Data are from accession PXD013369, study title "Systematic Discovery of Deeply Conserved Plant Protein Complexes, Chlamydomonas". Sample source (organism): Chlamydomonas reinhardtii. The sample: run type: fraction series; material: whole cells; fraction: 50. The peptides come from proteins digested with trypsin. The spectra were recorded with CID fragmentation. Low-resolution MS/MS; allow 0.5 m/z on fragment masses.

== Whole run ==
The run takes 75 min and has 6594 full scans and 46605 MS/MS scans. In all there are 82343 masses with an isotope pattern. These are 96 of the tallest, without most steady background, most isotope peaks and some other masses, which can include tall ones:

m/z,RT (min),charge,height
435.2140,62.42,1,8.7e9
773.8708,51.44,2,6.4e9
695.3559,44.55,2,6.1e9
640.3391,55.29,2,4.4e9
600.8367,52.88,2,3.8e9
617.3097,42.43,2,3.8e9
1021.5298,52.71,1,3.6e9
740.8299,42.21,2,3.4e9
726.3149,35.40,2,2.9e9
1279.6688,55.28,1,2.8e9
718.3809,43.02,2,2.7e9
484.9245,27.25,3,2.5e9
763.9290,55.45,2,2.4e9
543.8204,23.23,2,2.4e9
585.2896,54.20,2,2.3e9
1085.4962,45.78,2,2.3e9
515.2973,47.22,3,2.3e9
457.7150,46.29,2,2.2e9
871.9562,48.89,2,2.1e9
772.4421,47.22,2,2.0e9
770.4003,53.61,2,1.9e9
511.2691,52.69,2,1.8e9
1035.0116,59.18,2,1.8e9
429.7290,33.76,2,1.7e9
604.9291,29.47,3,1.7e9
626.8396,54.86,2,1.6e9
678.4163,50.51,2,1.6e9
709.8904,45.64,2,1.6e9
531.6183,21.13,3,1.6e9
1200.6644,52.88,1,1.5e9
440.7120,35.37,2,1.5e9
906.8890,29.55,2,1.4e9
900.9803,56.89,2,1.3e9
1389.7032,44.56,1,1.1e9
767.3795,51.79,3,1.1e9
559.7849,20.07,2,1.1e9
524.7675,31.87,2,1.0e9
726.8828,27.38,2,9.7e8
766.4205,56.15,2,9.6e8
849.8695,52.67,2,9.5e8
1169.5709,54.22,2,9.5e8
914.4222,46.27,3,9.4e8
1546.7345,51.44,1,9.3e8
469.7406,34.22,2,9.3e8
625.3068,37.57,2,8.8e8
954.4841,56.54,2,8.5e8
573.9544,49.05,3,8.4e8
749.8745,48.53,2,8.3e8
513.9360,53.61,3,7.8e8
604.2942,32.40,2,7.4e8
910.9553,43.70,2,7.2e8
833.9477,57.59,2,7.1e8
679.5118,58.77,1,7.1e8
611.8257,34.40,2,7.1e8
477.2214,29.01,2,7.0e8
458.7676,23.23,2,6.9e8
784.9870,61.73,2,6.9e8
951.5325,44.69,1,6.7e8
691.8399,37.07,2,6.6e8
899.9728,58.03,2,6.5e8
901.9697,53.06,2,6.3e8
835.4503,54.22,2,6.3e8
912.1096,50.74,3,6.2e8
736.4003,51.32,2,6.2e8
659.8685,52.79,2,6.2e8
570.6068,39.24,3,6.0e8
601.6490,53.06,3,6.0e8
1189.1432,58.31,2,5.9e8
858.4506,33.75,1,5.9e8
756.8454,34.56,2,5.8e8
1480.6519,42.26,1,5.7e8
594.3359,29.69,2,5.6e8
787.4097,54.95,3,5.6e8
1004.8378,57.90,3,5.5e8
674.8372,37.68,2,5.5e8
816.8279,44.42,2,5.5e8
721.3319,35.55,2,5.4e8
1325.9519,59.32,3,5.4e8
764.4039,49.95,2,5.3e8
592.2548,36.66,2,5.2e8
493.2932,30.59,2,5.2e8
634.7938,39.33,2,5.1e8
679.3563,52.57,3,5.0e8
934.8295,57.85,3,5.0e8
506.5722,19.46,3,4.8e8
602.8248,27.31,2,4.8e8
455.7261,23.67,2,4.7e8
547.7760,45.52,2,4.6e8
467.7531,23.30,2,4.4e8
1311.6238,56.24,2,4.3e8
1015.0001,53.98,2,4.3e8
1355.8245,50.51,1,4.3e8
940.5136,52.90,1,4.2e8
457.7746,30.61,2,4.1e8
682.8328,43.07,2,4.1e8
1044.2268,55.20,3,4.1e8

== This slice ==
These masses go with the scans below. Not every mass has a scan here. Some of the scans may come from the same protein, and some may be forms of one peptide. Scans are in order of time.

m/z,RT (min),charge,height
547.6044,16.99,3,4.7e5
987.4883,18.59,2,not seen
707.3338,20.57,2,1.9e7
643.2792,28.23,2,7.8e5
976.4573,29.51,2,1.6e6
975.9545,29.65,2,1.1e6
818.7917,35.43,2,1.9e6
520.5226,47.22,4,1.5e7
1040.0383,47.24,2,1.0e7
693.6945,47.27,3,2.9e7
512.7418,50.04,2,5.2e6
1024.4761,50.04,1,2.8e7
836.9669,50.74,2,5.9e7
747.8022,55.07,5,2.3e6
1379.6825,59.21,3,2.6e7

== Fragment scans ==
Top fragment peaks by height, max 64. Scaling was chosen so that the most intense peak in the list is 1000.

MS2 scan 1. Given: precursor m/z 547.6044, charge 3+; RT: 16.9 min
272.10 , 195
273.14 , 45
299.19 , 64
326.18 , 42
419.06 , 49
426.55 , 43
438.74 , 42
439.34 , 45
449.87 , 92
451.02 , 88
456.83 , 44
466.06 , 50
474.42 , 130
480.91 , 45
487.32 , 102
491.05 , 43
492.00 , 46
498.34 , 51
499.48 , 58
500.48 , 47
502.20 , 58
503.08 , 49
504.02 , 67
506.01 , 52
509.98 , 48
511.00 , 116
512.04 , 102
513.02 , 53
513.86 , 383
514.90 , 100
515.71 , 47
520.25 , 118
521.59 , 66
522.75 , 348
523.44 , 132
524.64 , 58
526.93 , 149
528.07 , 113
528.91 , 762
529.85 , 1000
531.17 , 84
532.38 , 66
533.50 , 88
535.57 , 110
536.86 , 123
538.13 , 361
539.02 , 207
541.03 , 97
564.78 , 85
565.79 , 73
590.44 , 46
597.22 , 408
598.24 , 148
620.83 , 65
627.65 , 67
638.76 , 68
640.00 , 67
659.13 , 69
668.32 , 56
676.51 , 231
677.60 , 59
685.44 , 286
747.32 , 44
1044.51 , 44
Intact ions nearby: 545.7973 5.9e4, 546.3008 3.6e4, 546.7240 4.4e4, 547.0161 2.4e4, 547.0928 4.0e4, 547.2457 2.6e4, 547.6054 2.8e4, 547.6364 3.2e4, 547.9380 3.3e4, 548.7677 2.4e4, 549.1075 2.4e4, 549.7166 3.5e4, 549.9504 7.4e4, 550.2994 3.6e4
Hits:
#1 ARTEQGEGGSAPLDPR - 90%
Source protein: spermidine synthase (CHLRE_12g558450v5, A8JGX0)
Fragment matches: y2 272.10, b10 2+ 487.32, b11-H2O 2+ 513.86, b11 2+ 522.75, y5 597.22, y5 isotope 598.24, y6 668.32, b14-H2O 2+ 676.51, b14 2+ 685.44, b11 1044.51

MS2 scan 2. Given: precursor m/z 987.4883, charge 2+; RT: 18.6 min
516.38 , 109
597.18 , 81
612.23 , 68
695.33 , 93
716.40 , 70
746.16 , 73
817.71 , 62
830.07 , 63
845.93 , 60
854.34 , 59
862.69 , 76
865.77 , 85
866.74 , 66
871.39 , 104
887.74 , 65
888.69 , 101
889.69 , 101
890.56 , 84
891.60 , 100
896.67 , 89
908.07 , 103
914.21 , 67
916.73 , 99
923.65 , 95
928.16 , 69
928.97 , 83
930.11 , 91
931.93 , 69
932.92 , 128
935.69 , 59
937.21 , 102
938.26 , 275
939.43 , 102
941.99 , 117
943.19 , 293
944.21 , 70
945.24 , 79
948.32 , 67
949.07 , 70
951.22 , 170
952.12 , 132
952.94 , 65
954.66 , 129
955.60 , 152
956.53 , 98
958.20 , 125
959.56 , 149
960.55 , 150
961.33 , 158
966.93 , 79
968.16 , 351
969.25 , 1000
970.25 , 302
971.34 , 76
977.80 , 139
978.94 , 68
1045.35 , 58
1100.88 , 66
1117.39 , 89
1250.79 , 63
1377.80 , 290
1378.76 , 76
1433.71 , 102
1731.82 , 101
Hits:
#1 VAEQLAEQQDHQPQQPK - 75%
Source protein: G-patch domain-containing protein (CHLRE_02g105287v5, A0A2K3E2K8), if the peptide is right
Fragment matches: y7 862.69, y16 2+ 938.26, y8-H2O 959.56, y8-NH3 960.55, y8 977.80, y8 isotope 978.94, b12 1377.80, b12 isotope 1378.76, y12 1433.71

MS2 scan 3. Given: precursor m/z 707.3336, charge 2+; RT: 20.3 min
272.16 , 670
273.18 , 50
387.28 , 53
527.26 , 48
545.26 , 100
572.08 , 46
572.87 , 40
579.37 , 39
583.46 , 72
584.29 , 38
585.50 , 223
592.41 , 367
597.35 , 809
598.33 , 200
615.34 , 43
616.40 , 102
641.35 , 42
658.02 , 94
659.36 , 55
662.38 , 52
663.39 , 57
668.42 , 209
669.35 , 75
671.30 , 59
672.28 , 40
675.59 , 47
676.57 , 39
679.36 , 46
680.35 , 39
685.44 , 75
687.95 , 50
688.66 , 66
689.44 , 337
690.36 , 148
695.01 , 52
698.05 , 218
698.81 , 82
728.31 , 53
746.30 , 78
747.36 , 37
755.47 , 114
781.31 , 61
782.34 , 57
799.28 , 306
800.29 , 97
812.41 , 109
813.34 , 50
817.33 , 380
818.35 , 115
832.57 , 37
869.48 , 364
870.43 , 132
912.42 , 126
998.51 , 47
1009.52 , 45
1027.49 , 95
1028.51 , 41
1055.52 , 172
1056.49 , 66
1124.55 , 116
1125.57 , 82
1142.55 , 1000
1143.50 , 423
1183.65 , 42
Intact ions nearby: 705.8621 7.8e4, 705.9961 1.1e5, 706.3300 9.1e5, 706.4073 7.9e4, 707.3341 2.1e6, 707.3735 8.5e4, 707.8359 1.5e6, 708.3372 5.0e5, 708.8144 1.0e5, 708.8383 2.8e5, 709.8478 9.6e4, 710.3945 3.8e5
Against scan 1, this peptide measures about 227.14 Da lighter. Recurring here: that scan's y2, y5 and y6. Shifted by that mass: that scan's b11 to 817.33 (b9 here).
Hits:
#1 TEQGEGGSAPLDPR - 99%
Source protein: spermidine synthase (CHLRE_12g558450v5, A8JGX0)
Fragment matches: y2 272.16, y3 387.28, b5-H2O 527.26, b5 545.26, y5-H2O 579.37, y12 2+ 592.41, y5 597.35, y5 isotope 598.33, b7-H2O 641.35, b7 659.36, y6 668.42, y6 isotope 669.35, b8-H2O 728.31, b8 746.30, b8 isotope 747.36, y7 755.47, b9-H2O 799.28, y8 812.41, y8 isotope 813.34, b9 817.33, b9 isotope 818.35, y9 869.48, y9 isotope 870.43, y10 998.51, b11-H2O 1009.52, b11 1027.49, b11 isotope 1028.51, y11 1055.52, y11 isotope 1056.49, b12-H2O 1124.55, b12-H2O isotope 1125.57, b12 1142.55, b12 isotope 1143.50, y12 1183.65

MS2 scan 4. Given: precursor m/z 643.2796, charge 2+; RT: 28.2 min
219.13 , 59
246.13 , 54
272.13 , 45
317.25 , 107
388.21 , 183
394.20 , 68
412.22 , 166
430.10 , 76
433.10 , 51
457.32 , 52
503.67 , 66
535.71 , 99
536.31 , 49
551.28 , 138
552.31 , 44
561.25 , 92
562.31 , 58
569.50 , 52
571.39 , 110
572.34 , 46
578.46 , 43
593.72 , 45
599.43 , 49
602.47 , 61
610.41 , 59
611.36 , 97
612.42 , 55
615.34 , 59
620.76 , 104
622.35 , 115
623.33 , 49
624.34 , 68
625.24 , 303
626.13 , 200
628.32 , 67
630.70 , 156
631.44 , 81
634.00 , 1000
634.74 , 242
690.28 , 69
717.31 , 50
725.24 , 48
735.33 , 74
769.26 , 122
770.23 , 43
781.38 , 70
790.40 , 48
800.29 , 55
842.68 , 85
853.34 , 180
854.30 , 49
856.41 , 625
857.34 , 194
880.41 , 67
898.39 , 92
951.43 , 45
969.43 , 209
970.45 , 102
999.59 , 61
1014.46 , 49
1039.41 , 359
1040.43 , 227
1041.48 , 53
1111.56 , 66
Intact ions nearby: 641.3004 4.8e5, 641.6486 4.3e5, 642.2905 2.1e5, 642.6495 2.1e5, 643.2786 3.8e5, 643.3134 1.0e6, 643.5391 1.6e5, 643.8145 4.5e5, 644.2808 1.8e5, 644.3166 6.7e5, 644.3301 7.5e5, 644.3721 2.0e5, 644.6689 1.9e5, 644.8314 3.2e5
Hits:
#1 FVGEYEC(+57.02)EPR - 99%
Source protein: Glycosyltransferase (CHLRE_13g574050v5, A0A2K3CZV5)
Fragment matches: a2 219.13, y2 272.13, b4 433.10, y4 561.25, p-H2O 2+ 634.00, y5 690.28, b6 725.24, y6 853.34, y6 isotope 854.30, b8 1014.46, y8 1039.41, y8 isotope 1040.43, b9 1111.56

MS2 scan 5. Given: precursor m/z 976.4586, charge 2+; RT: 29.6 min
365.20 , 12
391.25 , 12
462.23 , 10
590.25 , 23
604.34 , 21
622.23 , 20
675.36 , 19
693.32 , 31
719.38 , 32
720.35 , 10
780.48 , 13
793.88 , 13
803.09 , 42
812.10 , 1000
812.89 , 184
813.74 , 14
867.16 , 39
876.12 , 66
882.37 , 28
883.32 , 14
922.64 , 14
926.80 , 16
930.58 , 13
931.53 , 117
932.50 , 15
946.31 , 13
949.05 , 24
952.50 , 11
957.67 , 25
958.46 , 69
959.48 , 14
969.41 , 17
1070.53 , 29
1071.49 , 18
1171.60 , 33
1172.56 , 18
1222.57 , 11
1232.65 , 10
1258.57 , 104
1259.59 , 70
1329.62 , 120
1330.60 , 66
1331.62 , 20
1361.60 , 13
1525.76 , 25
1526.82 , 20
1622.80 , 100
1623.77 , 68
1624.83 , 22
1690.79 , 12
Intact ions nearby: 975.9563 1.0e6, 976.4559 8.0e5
Hits:
#1 EAQPPVASTTSYEQAESR via the M+1 peak - 99%
Source protein: Protein kinase domain-containing protein (CHLRE_16g688526v5, A0A2K3CW77)
Fragment matches: y3 391.25, y4 462.23, y5 590.25, b6-H2O 604.34, b6 622.23, b7-H2O 675.36, b7 693.32, y6 719.38, y6 isotope 720.35, y15-H2O 2+ 803.09, y15 2+ 812.10, y16-H2O 2+ 867.16, y16 2+ 876.12, y7 882.37, y7 isotope 883.32, y8 969.41, y9 1070.53, y9 isotope 1071.49, y10 1171.60, y10 isotope 1172.56, b12 1232.65, y11 1258.57, y11 isotope 1259.59, y12 1329.62, y12 isotope 1330.60, b13 1361.60, y14 1525.76, y14 isotope 1526.82, y15 1622.80, y15 isotope 1623.77

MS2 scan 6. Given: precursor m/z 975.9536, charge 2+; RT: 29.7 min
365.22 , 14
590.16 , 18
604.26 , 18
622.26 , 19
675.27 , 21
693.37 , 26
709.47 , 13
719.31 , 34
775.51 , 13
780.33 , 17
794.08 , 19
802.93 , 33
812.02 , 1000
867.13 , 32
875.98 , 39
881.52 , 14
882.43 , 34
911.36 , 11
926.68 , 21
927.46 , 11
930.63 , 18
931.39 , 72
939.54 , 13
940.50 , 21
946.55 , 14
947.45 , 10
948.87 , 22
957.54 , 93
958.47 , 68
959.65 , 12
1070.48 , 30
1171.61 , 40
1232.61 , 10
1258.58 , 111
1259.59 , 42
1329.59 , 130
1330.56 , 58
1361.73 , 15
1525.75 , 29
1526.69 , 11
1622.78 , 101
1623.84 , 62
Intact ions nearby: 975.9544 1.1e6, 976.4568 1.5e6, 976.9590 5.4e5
Hits:
#1 EAQPPVASTTSYEQAESR - 99%
Source protein: Protein kinase domain-containing protein (CHLRE_16g688526v5, A0A2K3CW77)
Fragment matches: b7-H2O 675.27, b7 693.37, y6 719.31, y15-H2O 2+ 802.93, y15 2+ 812.02, y16-H2O 2+ 867.13, y16 2+ 875.98, b9 881.52, y7 882.43, y9 1070.48, y10 1171.61, b12 1232.61, y11 1258.58, y11 isotope 1259.59, y12 1329.59, y12 isotope 1330.56, b13 1361.73, y14 1525.75, y14 isotope 1526.69, y15 1622.78, y15 isotope 1623.84

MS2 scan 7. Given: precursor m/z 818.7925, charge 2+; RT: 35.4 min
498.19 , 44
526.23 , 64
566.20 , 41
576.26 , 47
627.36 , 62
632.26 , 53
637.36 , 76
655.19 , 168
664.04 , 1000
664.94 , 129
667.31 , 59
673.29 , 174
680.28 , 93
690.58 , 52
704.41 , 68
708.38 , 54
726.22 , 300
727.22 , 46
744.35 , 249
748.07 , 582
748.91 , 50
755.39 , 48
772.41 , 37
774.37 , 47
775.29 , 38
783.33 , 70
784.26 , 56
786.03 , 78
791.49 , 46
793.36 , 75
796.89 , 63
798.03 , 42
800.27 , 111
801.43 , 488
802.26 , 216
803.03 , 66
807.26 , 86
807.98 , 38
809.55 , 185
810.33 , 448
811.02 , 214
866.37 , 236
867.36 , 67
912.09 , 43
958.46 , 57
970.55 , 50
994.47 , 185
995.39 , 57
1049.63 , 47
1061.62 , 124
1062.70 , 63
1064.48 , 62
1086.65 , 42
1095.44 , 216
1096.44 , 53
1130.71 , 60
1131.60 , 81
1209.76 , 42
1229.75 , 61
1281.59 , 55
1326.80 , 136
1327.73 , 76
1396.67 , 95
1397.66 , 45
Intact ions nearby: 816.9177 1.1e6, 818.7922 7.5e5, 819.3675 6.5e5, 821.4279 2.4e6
Hits: none found

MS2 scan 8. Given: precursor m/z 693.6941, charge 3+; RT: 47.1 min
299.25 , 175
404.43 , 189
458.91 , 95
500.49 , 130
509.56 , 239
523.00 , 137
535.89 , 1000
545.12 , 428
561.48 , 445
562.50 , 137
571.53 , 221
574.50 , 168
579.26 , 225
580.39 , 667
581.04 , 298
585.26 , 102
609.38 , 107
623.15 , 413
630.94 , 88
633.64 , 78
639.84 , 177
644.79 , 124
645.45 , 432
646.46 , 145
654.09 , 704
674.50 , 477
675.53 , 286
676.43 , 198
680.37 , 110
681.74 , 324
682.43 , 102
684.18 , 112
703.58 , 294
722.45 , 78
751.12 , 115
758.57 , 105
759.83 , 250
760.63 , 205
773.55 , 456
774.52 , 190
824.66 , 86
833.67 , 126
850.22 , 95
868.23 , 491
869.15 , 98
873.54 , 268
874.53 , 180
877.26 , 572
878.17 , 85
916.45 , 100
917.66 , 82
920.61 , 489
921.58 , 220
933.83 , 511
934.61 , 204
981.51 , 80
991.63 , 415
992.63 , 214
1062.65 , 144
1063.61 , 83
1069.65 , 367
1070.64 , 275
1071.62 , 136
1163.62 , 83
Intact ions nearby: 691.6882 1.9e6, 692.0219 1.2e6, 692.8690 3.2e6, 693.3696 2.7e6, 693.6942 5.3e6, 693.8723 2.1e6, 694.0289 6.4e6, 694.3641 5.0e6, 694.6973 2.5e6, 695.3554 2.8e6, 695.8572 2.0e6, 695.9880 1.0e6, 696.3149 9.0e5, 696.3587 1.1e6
Hits:
#1 YYSHEVHTAAFVLPVFAK - 99%
Source protein: spermidine synthase (CHLRE_12g558450v5, A8JGX0)
Fragment matches: a2 299.25, b7 2+ 458.91, b8 2+ 509.56, b9-H2O 2+ 535.89, b9 2+ 545.12, y5 561.48, y5 isotope 562.50, b10-H2O 2+ 571.53, b10 2+ 580.39, b11 2+ 654.09, y6 674.50, b5 680.37, b12 2+ 703.58, b13-H2O 2+ 751.12, b13 2+ 759.83, y7 773.55, y7 isotope 774.52, y15 2+ 833.67, y16 2+ 877.26, b7 916.45, y8 920.61, y8 isotope 921.58, y9 991.63, y9 isotope 992.63, y10 1062.65, y10 isotope 1063.61, y11 1163.62

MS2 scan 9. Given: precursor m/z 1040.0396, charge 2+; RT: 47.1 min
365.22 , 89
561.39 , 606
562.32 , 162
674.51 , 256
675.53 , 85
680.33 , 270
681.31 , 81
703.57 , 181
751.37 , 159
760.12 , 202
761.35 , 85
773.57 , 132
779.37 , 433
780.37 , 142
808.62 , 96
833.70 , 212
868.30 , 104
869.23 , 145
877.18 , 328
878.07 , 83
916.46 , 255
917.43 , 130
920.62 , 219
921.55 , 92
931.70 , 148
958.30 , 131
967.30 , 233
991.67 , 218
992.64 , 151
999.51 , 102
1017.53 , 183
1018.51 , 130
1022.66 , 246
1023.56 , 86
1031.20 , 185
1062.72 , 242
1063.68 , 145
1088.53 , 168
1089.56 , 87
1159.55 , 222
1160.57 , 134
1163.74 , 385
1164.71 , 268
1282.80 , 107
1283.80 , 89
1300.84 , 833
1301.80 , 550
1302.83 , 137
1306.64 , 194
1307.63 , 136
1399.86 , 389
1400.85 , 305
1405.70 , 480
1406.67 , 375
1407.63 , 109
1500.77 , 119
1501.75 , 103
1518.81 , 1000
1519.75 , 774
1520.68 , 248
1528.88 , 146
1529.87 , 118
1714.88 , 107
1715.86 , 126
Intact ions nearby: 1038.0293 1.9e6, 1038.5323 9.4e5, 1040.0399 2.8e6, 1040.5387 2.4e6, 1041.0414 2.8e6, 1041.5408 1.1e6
Same neutral mass as scan 8, in a different charge state and at about the same time. Recurring here: that scan's y6, y7, y8, y9, y10, y11, y15 2+ and y16 2+.
Hits:
#1 YYSHEVHTAAFVLPVFAK - 99%
Source protein: spermidine synthase (CHLRE_12g558450v5, A8JGX0)
Fragment matches: y3 365.22, y5 561.39, y5 isotope 562.32, y6 674.51, y6 isotope 675.53, b5 680.33, b5 isotope 681.31, b12 2+ 703.57, a6 751.37, b13 2+ 760.12, y7 773.57, b6 779.37, b6 isotope 780.37, b14 2+ 808.62, y15 2+ 833.70, y16 2+ 877.18, b7 916.46, b7 isotope 917.43, y8 920.62, y8 isotope 921.55, b16 2+ 931.70, y9 991.67, y9 isotope 992.64, b8-H2O 999.51, b8 1017.53, b8 isotope 1018.51, p-H2O 2+ 1031.20, y10 1062.72, y10 isotope 1063.68, b9 1088.53, b9 isotope 1089.56, b10 1159.55, b10 isotope 1160.57, y11 1163.74, y11 isotope 1164.71, y12-H2O 1282.80, y12 1300.84, y12 isotope 1301.80, b11 1306.64, b11 isotope 1307.63, y13 1399.86, y13 isotope 1400.85, b12 1405.70, b12 isotope 1406.67, b13-H2O 1500.77, b13-H2O isotope 1501.75, b13 1518.81, b13 isotope 1519.75, y14 1528.88, y14 isotope 1529.87, b15 1714.88, b15 isotope 1715.86

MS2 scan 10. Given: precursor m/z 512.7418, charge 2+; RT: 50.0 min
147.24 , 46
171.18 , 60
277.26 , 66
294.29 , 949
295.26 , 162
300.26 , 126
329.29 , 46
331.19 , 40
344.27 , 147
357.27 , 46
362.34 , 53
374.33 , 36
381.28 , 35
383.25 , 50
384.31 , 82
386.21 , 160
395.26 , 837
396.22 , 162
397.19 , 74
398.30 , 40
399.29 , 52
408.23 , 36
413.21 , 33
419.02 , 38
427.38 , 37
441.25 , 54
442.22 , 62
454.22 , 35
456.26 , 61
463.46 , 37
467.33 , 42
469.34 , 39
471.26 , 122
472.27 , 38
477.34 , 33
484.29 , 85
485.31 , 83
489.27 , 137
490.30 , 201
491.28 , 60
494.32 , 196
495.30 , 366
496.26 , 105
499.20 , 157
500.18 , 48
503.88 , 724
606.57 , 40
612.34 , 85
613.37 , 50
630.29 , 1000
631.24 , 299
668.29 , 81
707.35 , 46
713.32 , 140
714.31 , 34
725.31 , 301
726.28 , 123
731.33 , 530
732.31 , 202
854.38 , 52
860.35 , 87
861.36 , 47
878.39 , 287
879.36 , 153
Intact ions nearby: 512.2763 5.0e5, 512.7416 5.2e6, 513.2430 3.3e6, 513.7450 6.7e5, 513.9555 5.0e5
Hits:
#1 GLEGC(+57.02)LTFQ - 99%
Source protein: spermidine synthase (CHLRE_12g558450v5, A8JGX0)
Fragment matches: b2 171.18, y2 294.29, b3 300.26, b4 357.27, y3 395.26, y3 isotope 396.22, y4-H2O 490.30, b5-H2O 499.20, b5-H2O isotope 500.18, p-H2O 2+ 503.88, b6-H2O 612.34, b6 630.29, b6 isotope 631.24, y5 668.29, y6-H2O 707.35, b7-H2O 713.32, b7-H2O isotope 714.31, y6 725.31, y6 isotope 726.28, b7 731.33, b7 isotope 732.31, y7 854.38, b8-H2O 860.35, b8-H2O isotope 861.36, b8 878.39, b8 isotope 879.36

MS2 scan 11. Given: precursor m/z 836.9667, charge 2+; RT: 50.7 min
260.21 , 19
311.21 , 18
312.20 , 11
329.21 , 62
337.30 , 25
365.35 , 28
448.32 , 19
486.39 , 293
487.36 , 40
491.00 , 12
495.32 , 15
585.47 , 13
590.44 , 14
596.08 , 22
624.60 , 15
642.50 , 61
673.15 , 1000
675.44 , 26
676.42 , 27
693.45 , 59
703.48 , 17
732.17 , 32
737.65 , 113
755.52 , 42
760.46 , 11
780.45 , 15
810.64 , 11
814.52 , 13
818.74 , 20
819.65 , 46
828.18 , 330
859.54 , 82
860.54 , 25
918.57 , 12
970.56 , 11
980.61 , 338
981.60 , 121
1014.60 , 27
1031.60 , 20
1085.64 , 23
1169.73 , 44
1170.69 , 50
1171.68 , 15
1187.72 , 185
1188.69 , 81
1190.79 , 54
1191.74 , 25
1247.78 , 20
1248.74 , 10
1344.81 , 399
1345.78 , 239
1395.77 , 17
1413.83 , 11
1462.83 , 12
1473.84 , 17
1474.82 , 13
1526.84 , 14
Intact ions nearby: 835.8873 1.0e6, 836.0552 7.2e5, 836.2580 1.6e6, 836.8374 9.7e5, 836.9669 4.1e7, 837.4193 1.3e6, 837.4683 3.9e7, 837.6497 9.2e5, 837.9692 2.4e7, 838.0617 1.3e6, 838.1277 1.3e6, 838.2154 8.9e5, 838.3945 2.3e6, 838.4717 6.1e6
Hits:
#1 QAEPGPLPQLGVPELK - 99%
Source protein: spermidine synthase (CHLRE_12g558450v5, A8JGX0)
Fragment matches: b3-H2O 311.21, b3 329.21, y4 486.39, y4 isotope 487.36, y5 585.47, y11 2+ 596.08, y6 642.50, y13 2+ 673.15, b7-H2O 675.44, b7-NH3 676.42, b7 693.45, y14 2+ 737.65, y7 755.52, p-H2O 2+ 828.18, b9 918.57, y9 980.61, y9 isotope 981.60, b10-NH3 1014.60, b10 1031.60, b12-H2O 1169.73, b12-NH3 1170.69, b12-NH3 isotope 1171.68, b12 1187.72, b12 isotope 1188.69, y11 1190.79, y11 isotope 1191.74, y13 1344.81, y13 isotope 1345.78, b14-H2O 1395.77, b14 1413.83

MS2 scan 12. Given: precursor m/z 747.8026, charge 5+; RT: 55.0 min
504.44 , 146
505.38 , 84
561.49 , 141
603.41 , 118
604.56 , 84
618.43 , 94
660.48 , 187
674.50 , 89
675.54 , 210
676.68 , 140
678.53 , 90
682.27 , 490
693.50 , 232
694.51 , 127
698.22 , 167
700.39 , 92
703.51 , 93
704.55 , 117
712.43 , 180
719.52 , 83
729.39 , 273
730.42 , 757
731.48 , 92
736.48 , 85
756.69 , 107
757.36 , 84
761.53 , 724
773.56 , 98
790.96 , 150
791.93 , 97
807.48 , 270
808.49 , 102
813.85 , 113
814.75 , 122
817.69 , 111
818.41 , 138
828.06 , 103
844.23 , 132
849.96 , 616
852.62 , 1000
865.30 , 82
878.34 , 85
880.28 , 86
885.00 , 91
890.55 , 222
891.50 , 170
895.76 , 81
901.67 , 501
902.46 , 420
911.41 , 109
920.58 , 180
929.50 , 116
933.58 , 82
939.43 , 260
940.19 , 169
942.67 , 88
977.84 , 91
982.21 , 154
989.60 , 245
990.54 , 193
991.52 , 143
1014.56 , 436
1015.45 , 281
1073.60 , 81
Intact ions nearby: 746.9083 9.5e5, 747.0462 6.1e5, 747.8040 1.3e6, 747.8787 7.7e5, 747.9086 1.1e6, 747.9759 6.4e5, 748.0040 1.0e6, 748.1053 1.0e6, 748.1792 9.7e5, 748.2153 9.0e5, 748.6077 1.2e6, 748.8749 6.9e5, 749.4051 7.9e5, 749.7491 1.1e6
Hits:
#1 QAEPGPLPQLGVPELKYYSHEVHTAAFVLPVFAK via the M+2 peak - 90%
Source protein: spermidine synthase (CHLRE_12g558450v5, A8JGX0)
Fragment matches: y5 561.49, y6 674.50, b7 693.50, b7 isotope 694.51, y7 773.56, b16 2+ 828.06, y24 3+ 901.67, y8 920.58, y27 3+ or b10-NH3 1014.56

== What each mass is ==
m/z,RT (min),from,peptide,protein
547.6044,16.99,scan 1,ARTEQGEGGSAPLDPR,spermidine synthase (A8JGX0)
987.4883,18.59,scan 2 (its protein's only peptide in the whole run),VAEQLAEQQDHQPQQPK (uncertain),"G-patch domain-containing protein (A0A2K3E2K8), if the peptide is right (rests on one peptide)"
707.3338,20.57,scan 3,TEQGEGGSAPLDPR,spermidine synthase (A8JGX0)
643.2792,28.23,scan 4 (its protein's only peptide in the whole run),FVGEYEC(+57.02)EPR,Glycosyltransferase (A0A2K3CZV5) (rests on one peptide)
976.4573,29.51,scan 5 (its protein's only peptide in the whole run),EAQPPVASTTSYEQAESR via the M+1 peak,Protein kinase domain-containing protein (A0A2K3CW77) (rests on one peptide)
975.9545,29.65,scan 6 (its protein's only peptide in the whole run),EAQPPVASTTSYEQAESR,Protein kinase domain-containing protein (A0A2K3CW77) (rests on one peptide)
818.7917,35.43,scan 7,not assigned,-
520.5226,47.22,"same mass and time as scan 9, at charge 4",YYSHEVHTAAFVLPVFAK,spermidine synthase (A8JGX0)
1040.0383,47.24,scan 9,YYSHEVHTAAFVLPVFAK,spermidine synthase (A8JGX0)
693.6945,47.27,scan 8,YYSHEVHTAAFVLPVFAK,spermidine synthase (A8JGX0)
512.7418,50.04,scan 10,GLEGC(+57.02)LTFQ,spermidine synthase (A8JGX0)
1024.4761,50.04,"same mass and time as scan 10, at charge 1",GLEGC(+57.02)LTFQ,spermidine synthase (A8JGX0)
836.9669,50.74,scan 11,QAEPGPLPQLGVPELK,spermidine synthase (A8JGX0)
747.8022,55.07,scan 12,QAEPGPLPQLGVPELKYYSHEVHTAAFVLPVFAK via the M+2 peak,spermidine synthase (A8JGX0)
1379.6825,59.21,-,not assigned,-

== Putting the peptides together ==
- Scans 1, 3, 8, 9, 10, 11 and 12: 6 peptides of spermidine synthase (CHLRE_12g558450v5, A8JGX0). These scans cover residues 256-271, 275-308 and 310-318 of its 318 residues.